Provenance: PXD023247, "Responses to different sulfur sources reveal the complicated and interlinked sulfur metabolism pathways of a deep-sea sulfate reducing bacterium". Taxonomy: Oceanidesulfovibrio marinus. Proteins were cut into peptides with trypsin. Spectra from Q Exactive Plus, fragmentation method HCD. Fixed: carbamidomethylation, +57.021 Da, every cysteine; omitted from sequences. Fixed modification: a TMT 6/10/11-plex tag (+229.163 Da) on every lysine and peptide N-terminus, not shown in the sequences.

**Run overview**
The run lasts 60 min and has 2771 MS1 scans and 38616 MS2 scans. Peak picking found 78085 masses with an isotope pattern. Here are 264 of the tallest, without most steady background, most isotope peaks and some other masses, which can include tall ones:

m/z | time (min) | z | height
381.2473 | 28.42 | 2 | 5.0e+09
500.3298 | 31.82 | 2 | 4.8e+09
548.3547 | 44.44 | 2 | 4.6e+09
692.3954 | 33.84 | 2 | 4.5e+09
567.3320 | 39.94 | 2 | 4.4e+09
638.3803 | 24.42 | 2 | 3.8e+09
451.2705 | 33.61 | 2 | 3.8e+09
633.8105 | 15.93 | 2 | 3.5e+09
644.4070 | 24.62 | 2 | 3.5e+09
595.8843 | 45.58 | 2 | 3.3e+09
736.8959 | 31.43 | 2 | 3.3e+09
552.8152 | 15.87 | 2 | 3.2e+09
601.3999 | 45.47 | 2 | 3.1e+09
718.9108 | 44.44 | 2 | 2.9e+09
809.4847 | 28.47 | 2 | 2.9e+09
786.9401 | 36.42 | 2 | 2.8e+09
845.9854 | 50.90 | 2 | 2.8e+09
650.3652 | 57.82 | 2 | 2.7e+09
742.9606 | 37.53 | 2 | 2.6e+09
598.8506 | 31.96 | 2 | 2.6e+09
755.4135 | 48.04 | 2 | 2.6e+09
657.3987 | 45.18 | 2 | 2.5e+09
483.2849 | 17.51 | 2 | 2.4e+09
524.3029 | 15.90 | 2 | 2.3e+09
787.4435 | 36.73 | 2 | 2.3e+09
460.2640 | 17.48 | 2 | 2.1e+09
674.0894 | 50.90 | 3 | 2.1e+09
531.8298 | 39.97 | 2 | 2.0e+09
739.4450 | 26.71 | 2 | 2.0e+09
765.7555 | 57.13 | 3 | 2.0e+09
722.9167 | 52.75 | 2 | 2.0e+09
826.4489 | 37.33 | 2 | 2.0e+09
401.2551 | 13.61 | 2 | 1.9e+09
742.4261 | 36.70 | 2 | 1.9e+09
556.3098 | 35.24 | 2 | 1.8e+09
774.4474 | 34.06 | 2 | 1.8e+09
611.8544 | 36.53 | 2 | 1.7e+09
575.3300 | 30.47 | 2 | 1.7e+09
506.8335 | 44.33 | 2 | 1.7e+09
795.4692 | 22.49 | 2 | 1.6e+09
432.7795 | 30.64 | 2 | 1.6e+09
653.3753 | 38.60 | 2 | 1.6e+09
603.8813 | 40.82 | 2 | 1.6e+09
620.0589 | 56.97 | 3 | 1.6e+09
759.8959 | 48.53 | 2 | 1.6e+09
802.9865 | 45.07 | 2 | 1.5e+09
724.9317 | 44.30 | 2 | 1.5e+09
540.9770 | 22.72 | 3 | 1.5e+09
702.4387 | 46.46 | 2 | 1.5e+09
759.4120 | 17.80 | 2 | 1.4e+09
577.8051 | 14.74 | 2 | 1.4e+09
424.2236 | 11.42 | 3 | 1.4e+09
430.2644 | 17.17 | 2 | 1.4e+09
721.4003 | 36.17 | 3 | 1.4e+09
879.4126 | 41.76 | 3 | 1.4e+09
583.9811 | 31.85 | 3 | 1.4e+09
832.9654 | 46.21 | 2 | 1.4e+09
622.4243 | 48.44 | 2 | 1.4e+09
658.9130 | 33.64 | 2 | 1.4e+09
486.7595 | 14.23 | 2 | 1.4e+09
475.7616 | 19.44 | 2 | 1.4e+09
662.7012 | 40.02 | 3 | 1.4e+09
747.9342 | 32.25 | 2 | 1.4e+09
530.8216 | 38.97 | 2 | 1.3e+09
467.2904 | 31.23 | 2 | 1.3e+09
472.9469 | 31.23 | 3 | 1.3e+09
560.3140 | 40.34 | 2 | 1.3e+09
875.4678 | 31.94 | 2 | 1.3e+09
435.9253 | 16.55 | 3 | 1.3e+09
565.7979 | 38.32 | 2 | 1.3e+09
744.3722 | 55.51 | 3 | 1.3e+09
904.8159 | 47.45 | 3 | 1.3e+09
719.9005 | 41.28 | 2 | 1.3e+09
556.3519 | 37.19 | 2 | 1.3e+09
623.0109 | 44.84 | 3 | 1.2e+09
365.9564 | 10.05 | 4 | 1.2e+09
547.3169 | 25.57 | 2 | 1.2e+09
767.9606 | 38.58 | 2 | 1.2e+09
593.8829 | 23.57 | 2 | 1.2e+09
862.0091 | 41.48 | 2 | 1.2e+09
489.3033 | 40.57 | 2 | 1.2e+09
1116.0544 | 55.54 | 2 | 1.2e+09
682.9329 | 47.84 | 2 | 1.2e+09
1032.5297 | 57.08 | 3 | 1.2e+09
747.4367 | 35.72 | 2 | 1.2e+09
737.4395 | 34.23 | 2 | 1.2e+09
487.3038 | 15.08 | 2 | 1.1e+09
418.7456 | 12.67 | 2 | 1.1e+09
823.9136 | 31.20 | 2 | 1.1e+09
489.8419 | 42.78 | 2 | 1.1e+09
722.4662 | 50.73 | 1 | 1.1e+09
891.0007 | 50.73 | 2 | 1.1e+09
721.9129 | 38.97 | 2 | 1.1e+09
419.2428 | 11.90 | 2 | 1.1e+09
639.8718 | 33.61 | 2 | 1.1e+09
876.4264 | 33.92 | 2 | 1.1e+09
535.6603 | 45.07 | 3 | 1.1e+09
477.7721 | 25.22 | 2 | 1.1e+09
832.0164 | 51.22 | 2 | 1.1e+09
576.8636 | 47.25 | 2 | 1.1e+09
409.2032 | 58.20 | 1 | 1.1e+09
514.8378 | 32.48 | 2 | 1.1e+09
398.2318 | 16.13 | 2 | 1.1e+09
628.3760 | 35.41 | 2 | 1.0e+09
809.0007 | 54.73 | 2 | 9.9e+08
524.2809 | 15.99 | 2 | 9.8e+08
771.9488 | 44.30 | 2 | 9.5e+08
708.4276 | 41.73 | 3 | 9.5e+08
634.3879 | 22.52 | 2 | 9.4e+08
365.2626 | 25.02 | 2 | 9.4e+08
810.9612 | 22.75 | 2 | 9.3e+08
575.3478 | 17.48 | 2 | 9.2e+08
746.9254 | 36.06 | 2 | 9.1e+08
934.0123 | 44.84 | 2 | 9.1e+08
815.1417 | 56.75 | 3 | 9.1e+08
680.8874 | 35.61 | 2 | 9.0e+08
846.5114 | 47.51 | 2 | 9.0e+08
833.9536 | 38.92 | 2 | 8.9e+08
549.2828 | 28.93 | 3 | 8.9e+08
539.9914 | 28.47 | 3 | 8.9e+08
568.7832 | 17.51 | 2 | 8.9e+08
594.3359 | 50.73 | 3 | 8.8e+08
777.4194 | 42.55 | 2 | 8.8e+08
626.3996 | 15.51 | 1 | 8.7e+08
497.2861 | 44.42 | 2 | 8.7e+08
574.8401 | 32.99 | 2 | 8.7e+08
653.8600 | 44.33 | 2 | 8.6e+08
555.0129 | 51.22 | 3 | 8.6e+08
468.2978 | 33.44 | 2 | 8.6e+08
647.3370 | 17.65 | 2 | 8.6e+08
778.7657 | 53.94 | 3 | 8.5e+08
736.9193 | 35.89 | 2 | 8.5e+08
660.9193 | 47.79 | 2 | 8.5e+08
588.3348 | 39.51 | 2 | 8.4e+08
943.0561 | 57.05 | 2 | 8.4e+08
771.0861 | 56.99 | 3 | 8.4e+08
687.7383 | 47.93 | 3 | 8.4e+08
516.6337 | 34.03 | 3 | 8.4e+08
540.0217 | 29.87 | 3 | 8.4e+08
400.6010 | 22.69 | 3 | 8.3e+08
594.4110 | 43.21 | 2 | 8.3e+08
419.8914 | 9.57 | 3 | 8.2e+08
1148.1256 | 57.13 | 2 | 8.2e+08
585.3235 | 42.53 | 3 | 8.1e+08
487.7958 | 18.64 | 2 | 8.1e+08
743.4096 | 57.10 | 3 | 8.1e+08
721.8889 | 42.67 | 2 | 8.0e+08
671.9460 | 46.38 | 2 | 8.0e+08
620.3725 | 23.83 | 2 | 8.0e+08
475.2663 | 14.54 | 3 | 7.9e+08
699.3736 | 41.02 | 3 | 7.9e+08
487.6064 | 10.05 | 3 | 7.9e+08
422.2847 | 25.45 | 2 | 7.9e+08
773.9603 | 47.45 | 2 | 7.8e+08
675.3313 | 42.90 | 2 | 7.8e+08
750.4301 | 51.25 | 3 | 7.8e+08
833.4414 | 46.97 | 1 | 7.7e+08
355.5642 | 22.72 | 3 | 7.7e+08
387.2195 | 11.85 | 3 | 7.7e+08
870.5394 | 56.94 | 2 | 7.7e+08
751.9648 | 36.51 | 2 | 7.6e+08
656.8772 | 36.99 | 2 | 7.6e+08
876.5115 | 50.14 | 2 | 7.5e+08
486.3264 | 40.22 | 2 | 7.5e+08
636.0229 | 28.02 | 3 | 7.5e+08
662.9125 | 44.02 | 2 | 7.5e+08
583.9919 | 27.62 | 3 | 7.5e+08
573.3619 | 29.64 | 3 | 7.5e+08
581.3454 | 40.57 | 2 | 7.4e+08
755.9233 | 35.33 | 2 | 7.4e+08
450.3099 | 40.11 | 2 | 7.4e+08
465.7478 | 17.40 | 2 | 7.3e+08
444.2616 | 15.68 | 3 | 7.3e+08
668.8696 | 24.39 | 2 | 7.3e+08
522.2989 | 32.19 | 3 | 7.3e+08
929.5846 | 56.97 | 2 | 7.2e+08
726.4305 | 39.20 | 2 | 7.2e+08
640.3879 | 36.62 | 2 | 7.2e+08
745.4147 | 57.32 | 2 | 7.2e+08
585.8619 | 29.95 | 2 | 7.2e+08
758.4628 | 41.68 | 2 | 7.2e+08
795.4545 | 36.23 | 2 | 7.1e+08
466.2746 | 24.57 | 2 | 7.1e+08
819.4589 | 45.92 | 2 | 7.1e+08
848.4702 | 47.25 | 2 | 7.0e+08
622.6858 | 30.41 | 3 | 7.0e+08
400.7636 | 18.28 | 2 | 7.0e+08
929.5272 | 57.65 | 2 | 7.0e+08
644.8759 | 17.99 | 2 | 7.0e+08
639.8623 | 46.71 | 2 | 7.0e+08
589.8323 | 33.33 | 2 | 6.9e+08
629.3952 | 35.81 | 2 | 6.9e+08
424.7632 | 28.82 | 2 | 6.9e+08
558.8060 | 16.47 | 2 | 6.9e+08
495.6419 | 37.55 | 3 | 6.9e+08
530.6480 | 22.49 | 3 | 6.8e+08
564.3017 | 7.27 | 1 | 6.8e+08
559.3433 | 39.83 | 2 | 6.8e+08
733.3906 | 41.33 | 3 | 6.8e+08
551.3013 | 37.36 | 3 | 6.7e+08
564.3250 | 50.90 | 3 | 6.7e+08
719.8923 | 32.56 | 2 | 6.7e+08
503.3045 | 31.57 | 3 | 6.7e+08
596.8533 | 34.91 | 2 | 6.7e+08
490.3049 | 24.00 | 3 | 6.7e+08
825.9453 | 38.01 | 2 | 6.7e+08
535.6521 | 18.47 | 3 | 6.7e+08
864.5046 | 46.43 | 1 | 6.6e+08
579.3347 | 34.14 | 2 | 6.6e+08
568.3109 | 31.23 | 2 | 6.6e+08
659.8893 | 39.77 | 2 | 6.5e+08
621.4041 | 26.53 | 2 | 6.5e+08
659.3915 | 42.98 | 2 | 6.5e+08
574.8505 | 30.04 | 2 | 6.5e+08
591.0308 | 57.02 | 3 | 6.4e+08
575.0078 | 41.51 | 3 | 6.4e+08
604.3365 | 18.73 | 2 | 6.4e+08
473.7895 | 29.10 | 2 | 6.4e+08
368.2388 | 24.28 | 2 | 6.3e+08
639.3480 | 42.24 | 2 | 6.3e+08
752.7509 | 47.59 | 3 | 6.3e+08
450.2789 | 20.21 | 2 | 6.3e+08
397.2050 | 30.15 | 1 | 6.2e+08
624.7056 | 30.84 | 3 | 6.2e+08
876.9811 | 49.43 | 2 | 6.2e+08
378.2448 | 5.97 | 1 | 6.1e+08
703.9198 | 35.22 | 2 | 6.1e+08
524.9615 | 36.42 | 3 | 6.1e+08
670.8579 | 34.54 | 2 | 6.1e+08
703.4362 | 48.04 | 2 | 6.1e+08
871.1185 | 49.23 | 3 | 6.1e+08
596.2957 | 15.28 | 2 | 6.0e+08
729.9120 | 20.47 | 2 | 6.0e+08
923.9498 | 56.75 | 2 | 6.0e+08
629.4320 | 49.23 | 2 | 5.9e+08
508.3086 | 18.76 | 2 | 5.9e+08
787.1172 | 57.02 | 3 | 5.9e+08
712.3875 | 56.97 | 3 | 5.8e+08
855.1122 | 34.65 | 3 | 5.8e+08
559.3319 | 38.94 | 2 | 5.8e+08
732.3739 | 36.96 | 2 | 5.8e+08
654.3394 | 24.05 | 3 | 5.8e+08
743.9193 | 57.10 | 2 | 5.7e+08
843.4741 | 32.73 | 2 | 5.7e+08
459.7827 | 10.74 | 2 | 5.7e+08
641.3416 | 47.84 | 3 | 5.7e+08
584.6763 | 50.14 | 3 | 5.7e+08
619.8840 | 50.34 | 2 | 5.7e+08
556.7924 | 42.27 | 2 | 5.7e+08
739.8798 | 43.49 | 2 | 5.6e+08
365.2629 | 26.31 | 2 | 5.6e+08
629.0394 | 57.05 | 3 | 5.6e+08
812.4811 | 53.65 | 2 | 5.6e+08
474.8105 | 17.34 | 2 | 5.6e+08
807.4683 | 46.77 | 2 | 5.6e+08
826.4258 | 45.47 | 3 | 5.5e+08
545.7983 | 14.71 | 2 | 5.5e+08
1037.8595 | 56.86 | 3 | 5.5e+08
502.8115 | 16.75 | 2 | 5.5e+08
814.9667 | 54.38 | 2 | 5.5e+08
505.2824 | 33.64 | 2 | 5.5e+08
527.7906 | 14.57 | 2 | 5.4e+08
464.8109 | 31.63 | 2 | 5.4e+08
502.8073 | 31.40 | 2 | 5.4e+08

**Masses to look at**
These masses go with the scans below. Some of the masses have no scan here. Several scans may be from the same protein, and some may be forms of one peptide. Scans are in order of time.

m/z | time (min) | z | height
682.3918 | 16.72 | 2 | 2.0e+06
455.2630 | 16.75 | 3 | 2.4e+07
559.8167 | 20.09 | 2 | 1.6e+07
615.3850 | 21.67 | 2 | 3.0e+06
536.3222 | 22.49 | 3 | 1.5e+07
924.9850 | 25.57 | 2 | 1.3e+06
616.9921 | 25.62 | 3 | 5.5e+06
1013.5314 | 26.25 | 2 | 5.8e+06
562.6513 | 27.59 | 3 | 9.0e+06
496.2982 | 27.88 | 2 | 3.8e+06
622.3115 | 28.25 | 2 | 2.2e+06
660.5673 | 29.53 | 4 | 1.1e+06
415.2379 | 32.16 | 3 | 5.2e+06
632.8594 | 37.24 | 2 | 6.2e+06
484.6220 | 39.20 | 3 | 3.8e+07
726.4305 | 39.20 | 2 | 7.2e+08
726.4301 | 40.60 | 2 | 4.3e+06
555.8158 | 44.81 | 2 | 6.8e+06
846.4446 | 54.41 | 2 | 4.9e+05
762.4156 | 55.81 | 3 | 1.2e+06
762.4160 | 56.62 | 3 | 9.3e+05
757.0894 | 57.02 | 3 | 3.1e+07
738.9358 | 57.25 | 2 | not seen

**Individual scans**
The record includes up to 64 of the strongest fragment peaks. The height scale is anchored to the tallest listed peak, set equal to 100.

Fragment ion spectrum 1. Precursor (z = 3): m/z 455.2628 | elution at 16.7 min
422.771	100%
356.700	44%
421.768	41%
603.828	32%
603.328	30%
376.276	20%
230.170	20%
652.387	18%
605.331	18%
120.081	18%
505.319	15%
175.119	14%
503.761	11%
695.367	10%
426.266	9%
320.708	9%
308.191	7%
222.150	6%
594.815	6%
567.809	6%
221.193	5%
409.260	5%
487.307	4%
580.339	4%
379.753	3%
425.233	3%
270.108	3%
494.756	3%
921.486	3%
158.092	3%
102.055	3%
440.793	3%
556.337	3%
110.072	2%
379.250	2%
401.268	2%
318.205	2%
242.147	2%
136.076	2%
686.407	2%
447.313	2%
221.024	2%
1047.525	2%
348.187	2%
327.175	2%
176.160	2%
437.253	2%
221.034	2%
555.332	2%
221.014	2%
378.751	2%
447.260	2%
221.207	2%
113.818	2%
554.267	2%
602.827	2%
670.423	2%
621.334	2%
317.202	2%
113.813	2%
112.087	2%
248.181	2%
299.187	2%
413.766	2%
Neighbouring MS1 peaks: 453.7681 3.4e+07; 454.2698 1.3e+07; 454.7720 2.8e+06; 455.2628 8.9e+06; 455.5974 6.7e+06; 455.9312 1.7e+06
Leading candidate: GRPGDFEK, 0.99
Interpreted peaks: 356.70: b5++; 376.28: y1; 230.17: whole tag; 652.39: y3; 120.08: imm(F); 505.32: y2; 695.37: b5-NH3; 426.27: b2-NH3; 222.15: b2++; 487.31: y2-H2O; 580.34: b4-NH3; 270.11: int PGD; 494.76: b7++; 921.49: y6; 102.06: imm(E); 348.19: b5-NH3++; 112.09: imm(R-NH3); 299.19: b4++

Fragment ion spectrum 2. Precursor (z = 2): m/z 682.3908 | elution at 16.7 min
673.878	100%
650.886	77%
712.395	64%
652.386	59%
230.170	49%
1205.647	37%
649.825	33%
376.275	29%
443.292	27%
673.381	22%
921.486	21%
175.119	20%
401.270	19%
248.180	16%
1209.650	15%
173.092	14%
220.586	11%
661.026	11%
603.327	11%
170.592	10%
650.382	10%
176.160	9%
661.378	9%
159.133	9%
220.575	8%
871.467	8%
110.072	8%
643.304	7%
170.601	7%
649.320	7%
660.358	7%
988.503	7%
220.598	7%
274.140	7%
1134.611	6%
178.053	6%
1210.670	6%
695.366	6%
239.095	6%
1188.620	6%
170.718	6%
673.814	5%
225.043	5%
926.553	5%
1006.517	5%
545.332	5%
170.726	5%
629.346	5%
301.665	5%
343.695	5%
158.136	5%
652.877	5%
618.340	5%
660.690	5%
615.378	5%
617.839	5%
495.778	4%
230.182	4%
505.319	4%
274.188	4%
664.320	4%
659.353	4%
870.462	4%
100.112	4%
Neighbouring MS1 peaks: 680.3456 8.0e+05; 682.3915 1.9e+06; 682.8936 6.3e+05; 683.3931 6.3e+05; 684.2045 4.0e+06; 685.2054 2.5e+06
The same neutral mass as scan 1, at another charge and at about the same time. Shared peaks include scan 1's y1, y2, y3 and y6.
Leading candidate: GRPGDFEK, 0.85; or none of these, 0.15
Interpreted peaks: 673.88: parent-NH3++; 712.40: b5; 652.39: y3; 230.17: whole tag; 376.28: y1; 443.29: b2; 673.38: parent-H2O++; 921.49: y6; 988.50: b7; 695.37: b5-NH3; 505.32: y2

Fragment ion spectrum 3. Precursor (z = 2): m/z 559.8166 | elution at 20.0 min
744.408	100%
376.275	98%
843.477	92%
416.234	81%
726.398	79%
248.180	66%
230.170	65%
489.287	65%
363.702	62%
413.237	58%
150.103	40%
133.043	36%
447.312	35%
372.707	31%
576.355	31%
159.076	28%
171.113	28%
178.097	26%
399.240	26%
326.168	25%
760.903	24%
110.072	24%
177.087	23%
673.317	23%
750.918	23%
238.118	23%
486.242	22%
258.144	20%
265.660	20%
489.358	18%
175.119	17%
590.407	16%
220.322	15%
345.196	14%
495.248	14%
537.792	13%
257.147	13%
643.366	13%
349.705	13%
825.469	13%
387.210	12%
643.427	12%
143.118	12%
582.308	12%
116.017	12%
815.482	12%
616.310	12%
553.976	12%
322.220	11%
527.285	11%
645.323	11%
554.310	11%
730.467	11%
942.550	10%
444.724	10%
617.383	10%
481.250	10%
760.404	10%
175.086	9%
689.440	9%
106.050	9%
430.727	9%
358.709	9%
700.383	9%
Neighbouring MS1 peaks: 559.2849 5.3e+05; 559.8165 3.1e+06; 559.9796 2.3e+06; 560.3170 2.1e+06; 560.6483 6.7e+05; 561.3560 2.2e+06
Leading candidate: no reliable match

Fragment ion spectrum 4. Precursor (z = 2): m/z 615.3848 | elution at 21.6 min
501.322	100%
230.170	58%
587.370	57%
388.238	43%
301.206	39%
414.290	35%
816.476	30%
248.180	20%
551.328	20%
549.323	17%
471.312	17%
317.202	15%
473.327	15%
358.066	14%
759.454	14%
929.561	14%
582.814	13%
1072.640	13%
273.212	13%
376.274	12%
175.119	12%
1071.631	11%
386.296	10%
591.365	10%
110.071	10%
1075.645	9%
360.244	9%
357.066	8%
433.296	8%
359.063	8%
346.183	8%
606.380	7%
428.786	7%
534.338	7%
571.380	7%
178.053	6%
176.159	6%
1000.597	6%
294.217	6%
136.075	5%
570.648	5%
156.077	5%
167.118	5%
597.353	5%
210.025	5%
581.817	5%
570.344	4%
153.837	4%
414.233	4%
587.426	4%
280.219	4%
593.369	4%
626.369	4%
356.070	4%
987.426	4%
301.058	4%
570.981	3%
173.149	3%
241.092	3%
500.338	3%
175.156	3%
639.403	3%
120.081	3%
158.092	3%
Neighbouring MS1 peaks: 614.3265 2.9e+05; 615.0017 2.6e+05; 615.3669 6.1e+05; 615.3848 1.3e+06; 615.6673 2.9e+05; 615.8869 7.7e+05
Leading candidate: AIGPAGTGK, 0.99
Interpreted peaks: 230.17: whole tag; 301.21: b1; 414.29: b2; 816.48: y7; 471.31: b3; 759.45: y6; 929.56: y8; 273.21: a1; 376.27: y1; 386.30: a2; 591.37: y4; 433.30: y2; 606.38: parent-H2O++; 534.34: y3; 639.40: b5

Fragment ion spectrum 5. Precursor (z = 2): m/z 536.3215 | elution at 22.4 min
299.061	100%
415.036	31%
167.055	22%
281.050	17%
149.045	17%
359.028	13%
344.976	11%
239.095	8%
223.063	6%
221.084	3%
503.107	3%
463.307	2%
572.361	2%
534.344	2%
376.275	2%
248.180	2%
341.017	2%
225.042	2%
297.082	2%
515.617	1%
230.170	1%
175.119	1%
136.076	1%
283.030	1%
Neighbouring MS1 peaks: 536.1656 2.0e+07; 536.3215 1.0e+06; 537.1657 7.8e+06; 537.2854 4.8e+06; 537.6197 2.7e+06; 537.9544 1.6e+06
Leading candidate: EQVTLPR, 0.35; or none of these, 0.65
Interpreted peaks: 230.17: whole tag; 175.12: y1

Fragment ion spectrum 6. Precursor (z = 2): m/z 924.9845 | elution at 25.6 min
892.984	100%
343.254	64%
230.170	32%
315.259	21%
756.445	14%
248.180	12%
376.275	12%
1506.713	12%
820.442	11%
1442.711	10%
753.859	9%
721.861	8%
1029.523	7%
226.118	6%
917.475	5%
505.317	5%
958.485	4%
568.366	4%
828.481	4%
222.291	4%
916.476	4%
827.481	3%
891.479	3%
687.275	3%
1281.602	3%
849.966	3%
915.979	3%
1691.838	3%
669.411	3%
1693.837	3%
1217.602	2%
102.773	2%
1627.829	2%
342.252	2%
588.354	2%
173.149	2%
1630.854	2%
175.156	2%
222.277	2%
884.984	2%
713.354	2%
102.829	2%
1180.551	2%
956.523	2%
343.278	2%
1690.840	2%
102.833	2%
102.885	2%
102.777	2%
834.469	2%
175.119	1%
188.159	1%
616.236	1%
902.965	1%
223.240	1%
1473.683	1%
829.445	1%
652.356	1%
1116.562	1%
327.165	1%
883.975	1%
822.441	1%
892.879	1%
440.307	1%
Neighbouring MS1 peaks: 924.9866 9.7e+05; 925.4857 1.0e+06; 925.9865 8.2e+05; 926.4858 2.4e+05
Leading candidate: LPQTCEAPAM(+15.99)EK, 0.99
Interpreted peaks: 892.98: parent-CH4SO++; 343.25: b1; 230.17: whole tag; 315.26: a1; 756.45: y5-CH4SO; 376.28: y1; 1506.71: y11; 820.44: y5; 1442.71: y11-CH4SO; 753.86: y11++; 721.86: y11-CH4SO++; 1029.52: b7; 505.32: y2; 958.49: b6; 568.37: b3; 916.48: parent-NH3++; 827.48: y6-CH4SO; 891.48: y6; 687.28: int PQTCEA; 1281.60: y9; 915.98: parent-H2O++; 669.41: b4; 1217.60: y9-CH4SO; 588.35: y3-CH4SO; 1180.55: y8; 956.52: y7-CH4SO; 616.24: int PQTCE; 1473.68: b11; 829.45: b5; 652.36: y3; 1116.56: y8-CH4SO; 327.17: int PQT; 440.31: b2

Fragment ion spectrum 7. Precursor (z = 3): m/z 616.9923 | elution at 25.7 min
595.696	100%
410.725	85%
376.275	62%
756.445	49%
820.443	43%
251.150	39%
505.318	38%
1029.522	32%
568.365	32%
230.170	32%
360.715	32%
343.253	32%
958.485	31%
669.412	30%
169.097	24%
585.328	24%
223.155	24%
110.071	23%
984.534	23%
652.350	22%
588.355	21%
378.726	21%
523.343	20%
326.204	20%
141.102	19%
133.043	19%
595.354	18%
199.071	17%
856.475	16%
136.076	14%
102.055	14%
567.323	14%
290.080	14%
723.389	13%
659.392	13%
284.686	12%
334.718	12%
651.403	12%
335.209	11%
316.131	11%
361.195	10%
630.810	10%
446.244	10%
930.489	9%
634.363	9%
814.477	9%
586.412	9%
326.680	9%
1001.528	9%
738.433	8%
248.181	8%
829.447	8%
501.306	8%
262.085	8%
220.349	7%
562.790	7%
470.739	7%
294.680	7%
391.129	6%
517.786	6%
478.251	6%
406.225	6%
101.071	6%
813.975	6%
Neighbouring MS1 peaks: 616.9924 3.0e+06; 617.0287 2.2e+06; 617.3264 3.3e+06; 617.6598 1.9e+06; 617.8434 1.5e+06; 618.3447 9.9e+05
The same neutral mass as scan 6, in a different charge state and at about the same time. The peaks in common include scan 6's b4, b5, b6, b7, y1, y2, y3 and y5.
Leading candidate: LPQTCEAPAM(+15.99)EK, 0.99
Interpreted peaks: 410.73: y5++; 376.28: y1; 756.45: y5-CH4SO; 820.44: y5; 505.32: y2; 1029.52: b7; 568.37: b3; 230.17: whole tag; 343.25: b1; 958.49: b6; 669.41: b4; 652.35: y3; 588.36: y3-CH4SO; 378.73: y5-CH4SO++; 133.04: imm(C(cam)); 102.06: imm(E); 723.39: y4; 659.39: y4-CH4SO; 651.40: b4-H2O; 316.13: int PAM(+15.99); 446.24: y6++; 930.49: a6; 326.68: y3++; 1001.53: a7; 829.45: b5; 294.68: y3-CH4SO++; 391.13: int TCE; 101.07: imm(Q)

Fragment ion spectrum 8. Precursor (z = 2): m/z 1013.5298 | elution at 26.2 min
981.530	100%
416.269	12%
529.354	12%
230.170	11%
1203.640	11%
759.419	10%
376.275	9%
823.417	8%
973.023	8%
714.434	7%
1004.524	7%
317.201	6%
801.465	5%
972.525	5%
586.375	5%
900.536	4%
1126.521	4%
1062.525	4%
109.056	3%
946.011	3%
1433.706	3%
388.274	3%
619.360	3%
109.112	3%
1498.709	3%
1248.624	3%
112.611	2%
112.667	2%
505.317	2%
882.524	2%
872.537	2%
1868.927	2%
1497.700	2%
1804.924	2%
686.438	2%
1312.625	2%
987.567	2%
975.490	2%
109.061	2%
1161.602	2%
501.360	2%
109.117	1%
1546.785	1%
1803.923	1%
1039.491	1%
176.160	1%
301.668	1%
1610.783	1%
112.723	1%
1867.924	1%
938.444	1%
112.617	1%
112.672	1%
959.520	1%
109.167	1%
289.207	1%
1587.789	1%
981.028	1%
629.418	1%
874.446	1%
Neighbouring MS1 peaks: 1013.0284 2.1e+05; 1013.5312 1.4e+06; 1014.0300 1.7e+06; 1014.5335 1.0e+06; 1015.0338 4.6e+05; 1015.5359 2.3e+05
Leading candidate: no confident match

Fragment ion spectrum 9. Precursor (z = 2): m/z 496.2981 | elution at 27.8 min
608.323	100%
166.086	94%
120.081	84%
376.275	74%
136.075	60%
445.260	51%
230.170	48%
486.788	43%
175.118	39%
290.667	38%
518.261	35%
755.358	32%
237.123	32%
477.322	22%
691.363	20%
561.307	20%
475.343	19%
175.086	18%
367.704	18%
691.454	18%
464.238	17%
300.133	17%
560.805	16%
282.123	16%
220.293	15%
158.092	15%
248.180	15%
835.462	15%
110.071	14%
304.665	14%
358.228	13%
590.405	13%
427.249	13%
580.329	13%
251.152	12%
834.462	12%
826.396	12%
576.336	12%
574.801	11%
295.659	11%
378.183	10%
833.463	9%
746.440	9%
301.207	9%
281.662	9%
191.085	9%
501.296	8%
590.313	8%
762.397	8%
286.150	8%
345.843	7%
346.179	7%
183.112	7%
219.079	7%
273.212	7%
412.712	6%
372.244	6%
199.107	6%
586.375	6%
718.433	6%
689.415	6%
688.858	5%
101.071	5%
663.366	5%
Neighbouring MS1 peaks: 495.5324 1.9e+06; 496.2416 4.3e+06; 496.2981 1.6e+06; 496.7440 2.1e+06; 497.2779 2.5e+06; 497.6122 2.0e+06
Leading candidate: AAFGLGAR, 0.85; or none of these, 0.15
Interpreted peaks: 120.08: imm(F); 230.17: whole tag; 175.12: y1; 158.09: y1-NH3; 576.34: b4; 746.44: b6; 301.21: b1; 501.30: b3-H2O; 286.15: y3-NH3; 273.21: a1; 372.24: b2; 689.42: b5

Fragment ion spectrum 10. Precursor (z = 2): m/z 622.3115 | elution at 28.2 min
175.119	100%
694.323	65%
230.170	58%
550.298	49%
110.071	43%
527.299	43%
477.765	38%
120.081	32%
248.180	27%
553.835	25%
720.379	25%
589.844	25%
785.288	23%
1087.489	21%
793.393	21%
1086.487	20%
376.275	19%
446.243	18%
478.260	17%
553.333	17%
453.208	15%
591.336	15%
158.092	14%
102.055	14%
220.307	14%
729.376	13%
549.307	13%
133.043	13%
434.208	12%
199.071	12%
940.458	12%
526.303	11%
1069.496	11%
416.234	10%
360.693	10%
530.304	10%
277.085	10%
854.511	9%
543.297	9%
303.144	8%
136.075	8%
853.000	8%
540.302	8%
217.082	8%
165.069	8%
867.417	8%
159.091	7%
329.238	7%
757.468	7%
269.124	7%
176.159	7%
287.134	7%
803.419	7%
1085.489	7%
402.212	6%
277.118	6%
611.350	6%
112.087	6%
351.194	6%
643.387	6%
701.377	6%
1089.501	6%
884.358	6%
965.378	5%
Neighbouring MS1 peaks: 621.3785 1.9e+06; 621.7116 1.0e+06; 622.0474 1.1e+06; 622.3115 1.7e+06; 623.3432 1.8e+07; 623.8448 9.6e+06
Leading candidate: GEYDVFER, 0.98
Interpreted peaks: 175.12: y1; 694.32: b4; 230.17: whole tag; 550.30: y4; 120.08: imm(F); 793.39: b5; 158.09: y1-NH3; 102.06: imm(E); 940.46: b6; 1069.50: b7; 416.23: b2; 136.08: imm(Y); 287.13: y2-NH3; 112.09: imm(R-NH3)

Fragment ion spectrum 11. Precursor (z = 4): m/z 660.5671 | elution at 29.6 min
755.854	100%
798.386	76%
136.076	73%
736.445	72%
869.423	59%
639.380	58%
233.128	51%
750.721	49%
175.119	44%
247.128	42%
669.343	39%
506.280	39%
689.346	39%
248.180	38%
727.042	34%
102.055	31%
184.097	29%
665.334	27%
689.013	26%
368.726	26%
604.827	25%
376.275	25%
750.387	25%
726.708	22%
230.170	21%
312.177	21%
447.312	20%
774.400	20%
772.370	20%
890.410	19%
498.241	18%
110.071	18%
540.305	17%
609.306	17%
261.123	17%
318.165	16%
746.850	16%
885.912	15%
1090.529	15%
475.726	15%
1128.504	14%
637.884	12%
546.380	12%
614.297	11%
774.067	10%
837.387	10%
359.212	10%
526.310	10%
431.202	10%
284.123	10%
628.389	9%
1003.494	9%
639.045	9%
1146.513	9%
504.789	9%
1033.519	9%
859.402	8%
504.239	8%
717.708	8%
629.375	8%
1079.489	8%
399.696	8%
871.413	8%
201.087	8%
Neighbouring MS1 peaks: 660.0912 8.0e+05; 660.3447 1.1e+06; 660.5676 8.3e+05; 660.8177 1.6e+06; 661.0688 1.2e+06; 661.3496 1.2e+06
Leading candidate: EFYEAPYPGEHSLGATYGEHR, 0.99
Interpreted peaks: 755.85: y14++; 798.39: b4; 136.08: imm(Y); 869.42: b5; 175.12: y1; 669.34: b3; 506.28: b2; 102.06: imm(E); 230.17: whole tag; 312.18: y2; 890.41: y8; 498.24: y4; 110.07: imm(H); 746.85: y14-H2O++; 885.91: y16++; 1090.53: y10; 614.30: y11++; 837.39: y15++; 359.21: b1; 284.12: int PGE; 1003.49: y9; 504.24: y14+++

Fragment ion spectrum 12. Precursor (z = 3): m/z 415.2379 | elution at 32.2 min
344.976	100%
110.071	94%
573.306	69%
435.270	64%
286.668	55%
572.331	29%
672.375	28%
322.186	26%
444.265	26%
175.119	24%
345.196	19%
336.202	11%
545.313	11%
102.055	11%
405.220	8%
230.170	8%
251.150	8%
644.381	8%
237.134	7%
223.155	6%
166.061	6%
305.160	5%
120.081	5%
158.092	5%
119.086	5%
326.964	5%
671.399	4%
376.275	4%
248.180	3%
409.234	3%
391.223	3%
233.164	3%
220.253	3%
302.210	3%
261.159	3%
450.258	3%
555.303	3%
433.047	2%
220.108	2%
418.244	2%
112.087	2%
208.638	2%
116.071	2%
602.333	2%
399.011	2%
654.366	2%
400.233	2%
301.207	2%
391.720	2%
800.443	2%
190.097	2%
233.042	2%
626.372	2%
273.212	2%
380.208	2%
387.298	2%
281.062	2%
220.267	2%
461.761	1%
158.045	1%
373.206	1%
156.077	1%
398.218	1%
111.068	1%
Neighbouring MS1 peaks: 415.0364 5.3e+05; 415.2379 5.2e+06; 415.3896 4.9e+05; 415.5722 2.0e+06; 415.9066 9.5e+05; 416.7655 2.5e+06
Leading candidate: DVEVHLFR, 0.99
Interpreted peaks: 110.07: imm(H); 573.31: b3; 435.27: y3; 286.67: y4++; 572.33: y4; 672.38: b4; 322.19: y2; 444.27: b2; 175.12: y1; 345.20: b1; 336.20: y5++; 545.31: a3; 102.06: imm(E); 405.22: b5++; 230.17: whole tag; 251.15: int HL; 644.38: a4; 237.13: int VH; 223.16: int HL-CO; 305.16: y2-NH3; 120.08: imm(F); 158.09: y1-NH3; 671.40: y5; 409.23: parent-H2O+++; 233.16: int LF-CO; 261.16: int LF; 450.26: y7++; 418.24: y3-NH3; 112.09: imm(R-NH3); 654.37: b4-H2O; 391.72: y6-H2O++; 800.44: y6; 461.76: b6++; 398.22: int HLF

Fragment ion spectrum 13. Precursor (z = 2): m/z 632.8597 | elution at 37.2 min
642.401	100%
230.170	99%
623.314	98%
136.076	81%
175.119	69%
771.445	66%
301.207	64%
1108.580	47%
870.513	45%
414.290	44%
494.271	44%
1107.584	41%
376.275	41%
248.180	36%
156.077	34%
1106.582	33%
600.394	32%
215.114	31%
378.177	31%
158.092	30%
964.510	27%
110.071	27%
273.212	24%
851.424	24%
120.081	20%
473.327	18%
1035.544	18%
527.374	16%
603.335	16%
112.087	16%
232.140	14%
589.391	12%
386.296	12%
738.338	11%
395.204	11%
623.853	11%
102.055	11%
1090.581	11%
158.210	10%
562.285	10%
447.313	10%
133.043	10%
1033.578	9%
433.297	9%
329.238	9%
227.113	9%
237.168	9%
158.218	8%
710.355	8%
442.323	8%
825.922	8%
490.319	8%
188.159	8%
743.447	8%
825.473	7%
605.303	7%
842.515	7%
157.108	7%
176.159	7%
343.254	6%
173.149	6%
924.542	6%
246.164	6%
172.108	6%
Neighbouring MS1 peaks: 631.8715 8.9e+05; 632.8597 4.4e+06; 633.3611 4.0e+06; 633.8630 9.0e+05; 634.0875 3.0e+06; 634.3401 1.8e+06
Leading candidate: AILDEVYGR, 0.99
Interpreted peaks: 642.40: b4; 230.17: whole tag; 623.31: y5; 136.08: imm(Y); 175.12: y1; 771.45: b5; 301.21: b1; 870.51: b6; 414.29: b2; 494.27: y4; 215.11: y2-NH3; 378.18: y3-NH3; 158.09: y1-NH3; 964.51: y8; 273.21: a1; 851.42: y7; 527.37: b3; 112.09: imm(R-NH3); 232.14: y2; 386.30: a2; 738.34: y6; 395.20: y3; 623.85: parent-H2O++; 102.06: imm(E); 1033.58: b7; 743.45: a5; 605.30: y5-H2O; 842.52: a6; 157.11: y1-H2O

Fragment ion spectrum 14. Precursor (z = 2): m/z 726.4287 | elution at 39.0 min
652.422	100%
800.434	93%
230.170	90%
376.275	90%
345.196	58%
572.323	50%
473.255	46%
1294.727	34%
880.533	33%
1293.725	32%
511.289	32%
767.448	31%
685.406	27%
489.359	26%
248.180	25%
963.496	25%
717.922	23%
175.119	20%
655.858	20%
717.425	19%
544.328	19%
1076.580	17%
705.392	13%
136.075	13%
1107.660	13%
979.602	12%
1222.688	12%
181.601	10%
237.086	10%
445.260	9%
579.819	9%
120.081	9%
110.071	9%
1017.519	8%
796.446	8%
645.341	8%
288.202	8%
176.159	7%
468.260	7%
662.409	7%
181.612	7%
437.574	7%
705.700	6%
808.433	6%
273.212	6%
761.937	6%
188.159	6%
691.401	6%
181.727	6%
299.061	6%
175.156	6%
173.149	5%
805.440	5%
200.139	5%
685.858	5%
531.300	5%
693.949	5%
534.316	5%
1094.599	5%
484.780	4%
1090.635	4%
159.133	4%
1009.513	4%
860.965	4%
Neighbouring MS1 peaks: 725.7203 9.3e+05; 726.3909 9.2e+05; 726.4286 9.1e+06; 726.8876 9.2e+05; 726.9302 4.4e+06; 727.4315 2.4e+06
Leading candidate: DQVIDYIK, 0.99
Interpreted peaks: 652.42: y3; 800.43: b5; 230.17: whole tag; 376.28: y1; 345.20: b1; 572.32: b3; 473.26: b2; 880.53: y5; 767.45: y4; 685.41: b4; 489.36: y2; 963.50: b6; 717.92: parent-H2O++ isotope; 717.43: parent-H2O++; 544.33: a3; 1076.58: b7; 136.08: imm(Y); 1107.66: y7; 979.60: y6; 445.26: a2; 1090.64: y7-NH3

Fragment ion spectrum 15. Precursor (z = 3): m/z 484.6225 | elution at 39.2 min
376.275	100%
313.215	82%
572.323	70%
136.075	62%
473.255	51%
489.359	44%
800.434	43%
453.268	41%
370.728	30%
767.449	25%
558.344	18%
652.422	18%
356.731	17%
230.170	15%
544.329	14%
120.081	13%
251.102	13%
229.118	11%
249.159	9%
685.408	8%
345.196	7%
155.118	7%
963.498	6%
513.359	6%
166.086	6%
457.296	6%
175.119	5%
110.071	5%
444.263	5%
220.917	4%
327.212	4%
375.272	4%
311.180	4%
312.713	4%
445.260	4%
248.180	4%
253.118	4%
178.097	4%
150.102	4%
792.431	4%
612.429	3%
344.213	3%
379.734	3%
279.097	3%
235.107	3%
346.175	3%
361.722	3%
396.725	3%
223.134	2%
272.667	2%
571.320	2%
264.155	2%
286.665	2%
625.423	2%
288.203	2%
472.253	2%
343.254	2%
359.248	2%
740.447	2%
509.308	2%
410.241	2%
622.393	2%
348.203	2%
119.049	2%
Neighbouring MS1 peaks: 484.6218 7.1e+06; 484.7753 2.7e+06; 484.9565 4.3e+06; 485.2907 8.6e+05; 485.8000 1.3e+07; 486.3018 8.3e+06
The same neutral mass as scan 14, at another charge and at about the same time. Shared peaks include that scan's b3, b4, b5, b6, y1, y2, y3 and y4.
Leading candidate: DQVIDYIK, 0.99
Interpreted peaks: 376.28: y1; 572.32: b3; 136.08: imm(Y); 473.26: b2; 489.36: y2; 800.43: b5; 767.45: y4; 652.42: y3; 230.17: whole tag; 544.33: a3; 251.10: int DY-CO; 229.12: int ID; 685.41: b4; 345.20: b1; 963.50: b6; 445.26: a2; 279.10: int DY; 359.25: y1-NH3

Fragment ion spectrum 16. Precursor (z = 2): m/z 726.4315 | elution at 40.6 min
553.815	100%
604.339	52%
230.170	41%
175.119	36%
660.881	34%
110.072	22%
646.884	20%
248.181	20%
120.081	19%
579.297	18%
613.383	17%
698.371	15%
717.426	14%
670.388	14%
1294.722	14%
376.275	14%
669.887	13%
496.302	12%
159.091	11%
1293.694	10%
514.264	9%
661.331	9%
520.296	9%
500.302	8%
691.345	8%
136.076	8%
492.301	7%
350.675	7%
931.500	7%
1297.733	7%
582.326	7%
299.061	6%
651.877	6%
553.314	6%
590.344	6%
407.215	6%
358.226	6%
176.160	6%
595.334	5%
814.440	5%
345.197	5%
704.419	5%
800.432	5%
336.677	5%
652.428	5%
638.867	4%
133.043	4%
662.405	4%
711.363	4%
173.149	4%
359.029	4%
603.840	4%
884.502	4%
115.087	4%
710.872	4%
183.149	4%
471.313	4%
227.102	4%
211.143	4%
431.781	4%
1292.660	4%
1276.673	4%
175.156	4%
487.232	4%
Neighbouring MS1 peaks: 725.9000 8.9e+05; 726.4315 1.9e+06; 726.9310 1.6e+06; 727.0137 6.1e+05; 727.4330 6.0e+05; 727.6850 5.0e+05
The same neutral mass as scan 15, at another charge. The peaks in common include that scan's b1, b5, y1 and y3.
Leading candidate: DQVIDYIK, 0.90
Interpreted peaks: 230.17: whole tag; 717.43: parent-H2O++; 376.28: y1; 136.08: imm(Y); 345.20: b1; 800.43: b5; 652.43: y3

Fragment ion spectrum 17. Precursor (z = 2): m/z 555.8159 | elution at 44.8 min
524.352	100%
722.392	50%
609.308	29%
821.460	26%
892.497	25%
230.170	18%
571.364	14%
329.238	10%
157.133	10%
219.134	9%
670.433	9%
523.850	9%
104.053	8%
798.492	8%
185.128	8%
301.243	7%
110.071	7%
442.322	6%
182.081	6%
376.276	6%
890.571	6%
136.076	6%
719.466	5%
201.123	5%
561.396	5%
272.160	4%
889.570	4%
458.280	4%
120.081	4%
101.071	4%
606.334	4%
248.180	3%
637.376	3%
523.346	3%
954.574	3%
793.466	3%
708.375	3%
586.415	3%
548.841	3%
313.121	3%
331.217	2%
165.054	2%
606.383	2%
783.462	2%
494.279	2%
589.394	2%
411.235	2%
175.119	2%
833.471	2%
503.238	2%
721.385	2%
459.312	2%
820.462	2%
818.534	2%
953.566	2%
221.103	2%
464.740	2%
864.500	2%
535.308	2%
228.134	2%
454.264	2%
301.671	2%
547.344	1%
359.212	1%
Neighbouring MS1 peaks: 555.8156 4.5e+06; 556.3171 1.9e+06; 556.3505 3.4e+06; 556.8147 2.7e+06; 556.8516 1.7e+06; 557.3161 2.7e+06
Leading candidate: TYDLVALS, 0.85; or none of these, 0.15
Interpreted peaks: 722.39: b4; 609.31: b3; 821.46: b5; 892.50: b6; 230.17: whole tag; 219.13: y2; 136.08: imm(Y); 201.12: y2-H2O; 272.16: y3-H2O; 793.47: a5; 331.22: b1; 494.28: b2; 864.50: a6

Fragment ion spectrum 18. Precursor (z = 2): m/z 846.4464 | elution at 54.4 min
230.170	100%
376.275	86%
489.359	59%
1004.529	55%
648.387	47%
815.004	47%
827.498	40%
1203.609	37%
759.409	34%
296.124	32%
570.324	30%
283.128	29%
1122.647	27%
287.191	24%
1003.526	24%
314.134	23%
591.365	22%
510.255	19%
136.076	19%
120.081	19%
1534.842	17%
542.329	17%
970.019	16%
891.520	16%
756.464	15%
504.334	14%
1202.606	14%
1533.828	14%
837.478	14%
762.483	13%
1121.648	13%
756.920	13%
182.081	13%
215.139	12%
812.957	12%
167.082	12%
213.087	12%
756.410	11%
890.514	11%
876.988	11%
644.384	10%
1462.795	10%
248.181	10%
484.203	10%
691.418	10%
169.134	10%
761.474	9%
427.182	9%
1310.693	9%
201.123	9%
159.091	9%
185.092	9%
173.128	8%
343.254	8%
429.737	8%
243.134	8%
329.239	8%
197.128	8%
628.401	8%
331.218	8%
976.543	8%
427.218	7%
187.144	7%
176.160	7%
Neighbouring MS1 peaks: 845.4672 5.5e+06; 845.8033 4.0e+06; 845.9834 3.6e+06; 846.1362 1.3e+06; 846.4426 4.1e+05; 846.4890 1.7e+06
Leading candidate: VWLQAPDVDGVTY, 0.85; or none of these, 0.15
Interpreted peaks: 230.17: whole tag; 827.50: b5; 283.13: y2; 136.08: imm(Y); 756.46: b4; 182.08: y1; 1310.69: b10; 159.09: imm(W); 329.24: b1; 628.40: b3

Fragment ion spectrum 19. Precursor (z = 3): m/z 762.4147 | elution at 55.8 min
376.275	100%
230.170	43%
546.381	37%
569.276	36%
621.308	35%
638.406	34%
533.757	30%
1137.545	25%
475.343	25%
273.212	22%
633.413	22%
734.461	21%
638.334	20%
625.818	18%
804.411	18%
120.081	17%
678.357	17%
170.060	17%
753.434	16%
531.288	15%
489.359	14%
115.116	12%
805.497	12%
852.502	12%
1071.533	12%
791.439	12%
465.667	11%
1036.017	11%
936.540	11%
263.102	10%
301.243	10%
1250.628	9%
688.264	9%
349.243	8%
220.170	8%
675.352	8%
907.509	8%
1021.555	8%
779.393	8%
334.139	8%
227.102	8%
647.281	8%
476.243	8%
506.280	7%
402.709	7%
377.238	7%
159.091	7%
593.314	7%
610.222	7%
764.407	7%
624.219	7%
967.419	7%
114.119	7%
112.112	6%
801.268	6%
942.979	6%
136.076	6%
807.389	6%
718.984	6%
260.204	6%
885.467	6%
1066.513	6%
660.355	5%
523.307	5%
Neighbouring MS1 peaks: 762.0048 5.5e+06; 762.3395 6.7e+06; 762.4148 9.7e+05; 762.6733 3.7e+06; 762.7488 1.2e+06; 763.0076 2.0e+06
Leading candidate: LM(+15.99)EGQFDAIVMATSGLK, 0.99
Interpreted peaks: 376.28: y1; 230.17: whole tag; 546.38: y3; 1137.55: b8; 633.41: y4; 734.46: y5; 804.41: b5; 120.08: imm(F); 489.36: y2; 805.50: y6; 936.54: y7; 1250.63: b9; 334.14: int FDA; 1066.51: b7

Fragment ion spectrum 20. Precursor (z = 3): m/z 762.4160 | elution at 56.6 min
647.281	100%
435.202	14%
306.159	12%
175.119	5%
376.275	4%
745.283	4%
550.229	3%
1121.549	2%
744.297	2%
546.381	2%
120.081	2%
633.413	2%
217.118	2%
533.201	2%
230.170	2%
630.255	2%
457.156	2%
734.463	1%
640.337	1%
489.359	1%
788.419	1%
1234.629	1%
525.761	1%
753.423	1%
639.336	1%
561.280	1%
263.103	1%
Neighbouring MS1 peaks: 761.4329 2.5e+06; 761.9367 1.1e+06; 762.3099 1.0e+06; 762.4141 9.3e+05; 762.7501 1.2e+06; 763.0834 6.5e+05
Same precursor as scan 19. A modification may sit on another residue here, which would move the fragments between the two sites. The peaks in common include that scan's y1, y2, y3, y4 and y5.
Leading candidate: LMEGQFDAIVM(+15.99)ATSGLK, 0.90
Interpreted peaks: 376.28: y1; 1121.55: b8; 546.38: y3; 120.08: imm(F); 633.41: y4; 230.17: whole tag; 734.46: y5; 489.36: y2; 788.42: b5; 1234.63: b9

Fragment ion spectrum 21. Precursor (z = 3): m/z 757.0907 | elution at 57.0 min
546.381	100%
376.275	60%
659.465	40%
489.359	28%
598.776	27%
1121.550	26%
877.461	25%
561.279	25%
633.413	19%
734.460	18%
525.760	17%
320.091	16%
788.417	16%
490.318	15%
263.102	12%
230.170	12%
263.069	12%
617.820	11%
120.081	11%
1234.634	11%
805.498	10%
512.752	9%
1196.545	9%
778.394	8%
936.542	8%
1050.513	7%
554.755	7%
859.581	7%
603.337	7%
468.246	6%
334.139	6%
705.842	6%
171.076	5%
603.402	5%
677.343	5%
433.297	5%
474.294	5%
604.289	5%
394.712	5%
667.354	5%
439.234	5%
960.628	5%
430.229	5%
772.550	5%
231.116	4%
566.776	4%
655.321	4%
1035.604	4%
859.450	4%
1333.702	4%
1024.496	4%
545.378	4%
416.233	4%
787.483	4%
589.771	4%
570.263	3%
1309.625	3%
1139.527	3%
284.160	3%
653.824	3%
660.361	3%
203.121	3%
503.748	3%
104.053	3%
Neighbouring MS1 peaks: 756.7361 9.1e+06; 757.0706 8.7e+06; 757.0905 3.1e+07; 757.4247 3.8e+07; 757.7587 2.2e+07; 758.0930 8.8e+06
Compared with scan 19, this peptide measures about 15.97 Da lighter. Recurring here: scan 19's y1, y2, y3, y4, y5, y6 and y7. Moved by the same mass: scan 19's b8 to 1121.55, b9 to 1234.63.
Leading candidate: LMEGQFDAIVMATSGLK, 0.90
Interpreted peaks: 546.38: y3; 376.28: y1; 489.36: y2; 1121.55: b8; 633.41: y4; 734.46: y5; 788.42: b5; 263.10: int FD; 230.17: whole tag; 120.08: imm(F); 1234.63: b9; 805.50: y6; 936.54: y7; 1050.51: b7; 603.34: b3; 334.14: int FDA; 474.29: b2; 231.12: int VM; 1035.60: y8; 1333.70: b10; 787.48: y6-H2O; 660.36: b4; 203.12: int VM-CO; 104.05: imm(M)
Further peaks fit a co-eluting peptide: ADFNTVM(+15.99)DGLTSILGIK [z=3] - 416.23: b2; 659.47: y4; 677.34: b4; 772.55: y5; 778.39: b5; 859.58: y6; 877.46: b6; 960.63: y7; 1024.50: b7; 1139.53: b8; 1196.55: b9; 1309.63: b10

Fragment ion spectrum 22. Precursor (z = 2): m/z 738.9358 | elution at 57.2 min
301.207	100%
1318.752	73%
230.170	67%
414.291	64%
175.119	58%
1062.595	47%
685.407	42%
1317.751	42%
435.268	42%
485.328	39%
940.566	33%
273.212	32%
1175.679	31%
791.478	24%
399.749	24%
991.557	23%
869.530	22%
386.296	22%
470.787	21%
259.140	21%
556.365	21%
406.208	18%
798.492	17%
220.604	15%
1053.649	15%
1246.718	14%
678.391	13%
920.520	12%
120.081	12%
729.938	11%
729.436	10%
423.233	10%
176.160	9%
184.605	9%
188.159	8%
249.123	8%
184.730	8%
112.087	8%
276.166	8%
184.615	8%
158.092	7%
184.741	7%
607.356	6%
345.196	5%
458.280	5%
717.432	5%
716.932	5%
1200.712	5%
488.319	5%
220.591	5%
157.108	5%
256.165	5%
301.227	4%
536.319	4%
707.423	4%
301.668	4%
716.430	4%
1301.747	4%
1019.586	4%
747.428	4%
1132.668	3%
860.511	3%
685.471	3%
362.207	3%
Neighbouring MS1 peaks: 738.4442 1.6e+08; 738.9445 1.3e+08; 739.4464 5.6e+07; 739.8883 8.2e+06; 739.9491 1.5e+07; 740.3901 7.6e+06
Leading candidate: DLAFALESLIR, 0.90
Interpreted peaks: 230.17: whole tag; 175.12: y1; 120.08: imm(F); 112.09: imm(R-NH3); 158.09: y1-NH3; 345.20: b1; 458.28: b2; 488.32: y4; 157.11: y1-H2O; 1019.59: y9; 747.43: b5; 1132.67: y10; 860.51: b6
Further peaks fit a co-eluting peptide: AIAAELAALFTR [z=2] - 276.17: y2; 414.29: b2; 423.23: y3; 485.33: b3; 536.32: y4; 556.37: b4; 607.36: y5; 678.39: y6; 685.41: b5; 791.48: y7; 798.49: b6; 869.53: b7; 920.52: y8; 940.57: b8; 991.56: y9; 1053.65: b9; 1062.60: y10; 1175.68: y11; 1200.71: b10

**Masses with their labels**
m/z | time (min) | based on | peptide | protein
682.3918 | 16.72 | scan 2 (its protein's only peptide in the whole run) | GRPGDFEK | Radical SAM protein (A0ABX6NAL8) (rests on one peptide)
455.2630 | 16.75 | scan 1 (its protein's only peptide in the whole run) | GRPGDFEK | Radical SAM protein (A0ABX6NAL8) (rests on one peptide)
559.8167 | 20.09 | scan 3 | unassigned | -
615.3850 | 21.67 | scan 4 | AIGPAGTGK | PhoH-like protein (A0A6P1ZEE7)
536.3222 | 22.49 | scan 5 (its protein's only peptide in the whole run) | EQVTLPR (only a guess) | EamA domain-containing protein (A0ABX6NDF0), if the peptide is right (rests on one peptide)
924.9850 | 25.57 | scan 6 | LPQTCEAPAM(+15.99)EK | N-acetylneuraminate synthase (A0A6P1ZDG4)
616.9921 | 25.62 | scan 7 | LPQTCEAPAM(+15.99)EK | N-acetylneuraminate synthase (A0A6P1ZDG4)
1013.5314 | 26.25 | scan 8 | unassigned | -
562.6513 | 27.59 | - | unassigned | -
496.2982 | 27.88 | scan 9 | AAFGLGAR | N-acetylneuraminate synthase (A0A6P1ZDG4)
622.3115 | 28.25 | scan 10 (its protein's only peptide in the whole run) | GEYDVFER | nikA (rests on one peptide)
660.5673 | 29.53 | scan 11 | EFYEAPYPGEHSLGATYGEHR | N-acetylneuraminate synthase (A0A6P1ZDG4)
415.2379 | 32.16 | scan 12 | DVEVHLFR | Uncharacterized protein (A0A6P1ZM83)
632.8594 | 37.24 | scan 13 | AILDEVYGR | hemC
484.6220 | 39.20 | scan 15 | DQVIDYIK | Uncharacterized protein (A0A6P1ZM83)
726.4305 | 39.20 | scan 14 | DQVIDYIK | Uncharacterized protein (A0A6P1ZM83)
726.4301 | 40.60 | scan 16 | DQVIDYIK | Uncharacterized protein (A0A6P1ZM83)
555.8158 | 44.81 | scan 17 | TYDLVALS | rimO
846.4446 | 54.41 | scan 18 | VWLQAPDVDGVTY | rimO
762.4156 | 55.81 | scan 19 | LM(+15.99)EGQFDAIVMATSGLK | hemC
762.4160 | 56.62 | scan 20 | LMEGQFDAIVM(+15.99)ATSGLK | hemC
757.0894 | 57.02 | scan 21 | LMEGQFDAIVMATSGLK | hemC
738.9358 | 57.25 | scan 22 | DLAFALESLIR | PhoH-like protein (A0A6P1ZEE7)

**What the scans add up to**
- Scans 4 and 22: 2 peptides of PhoH-like protein (DQK91_15110, A0A6P1ZEE7). These scans cover residues 82-92 and 137-145 of its 329 residues.
- Scans 6, 7, 9 and 11: 3 peptides of N-acetylneuraminate synthase (DQK91_17495, A0A6P1ZDG4). These scans cover residues 64-84, 225-232 and 278-289 of its 356 residues.
- Scans 12, 14, 15 and 16: 2 peptides of Uncharacterized protein (DQK91_07170, A0A6P1ZM83). These scans cover residues 32-39 and 85-92 of its 162 residues.
- Scans 13, 19, 20 and 21: 2 peptides of Porphobilinogen deaminase (hemC, A0A6P1ZGP4). These scans cover residues 157-173 and 302-310 of its 320 residues.
- Scans 17 and 18: 2 peptides of Ribosomal protein uS12 methylthiotransferase RimO (rimO, A0A6P1ZP16). These scans cover residues 424-436 and 457-464 of its 464 residues.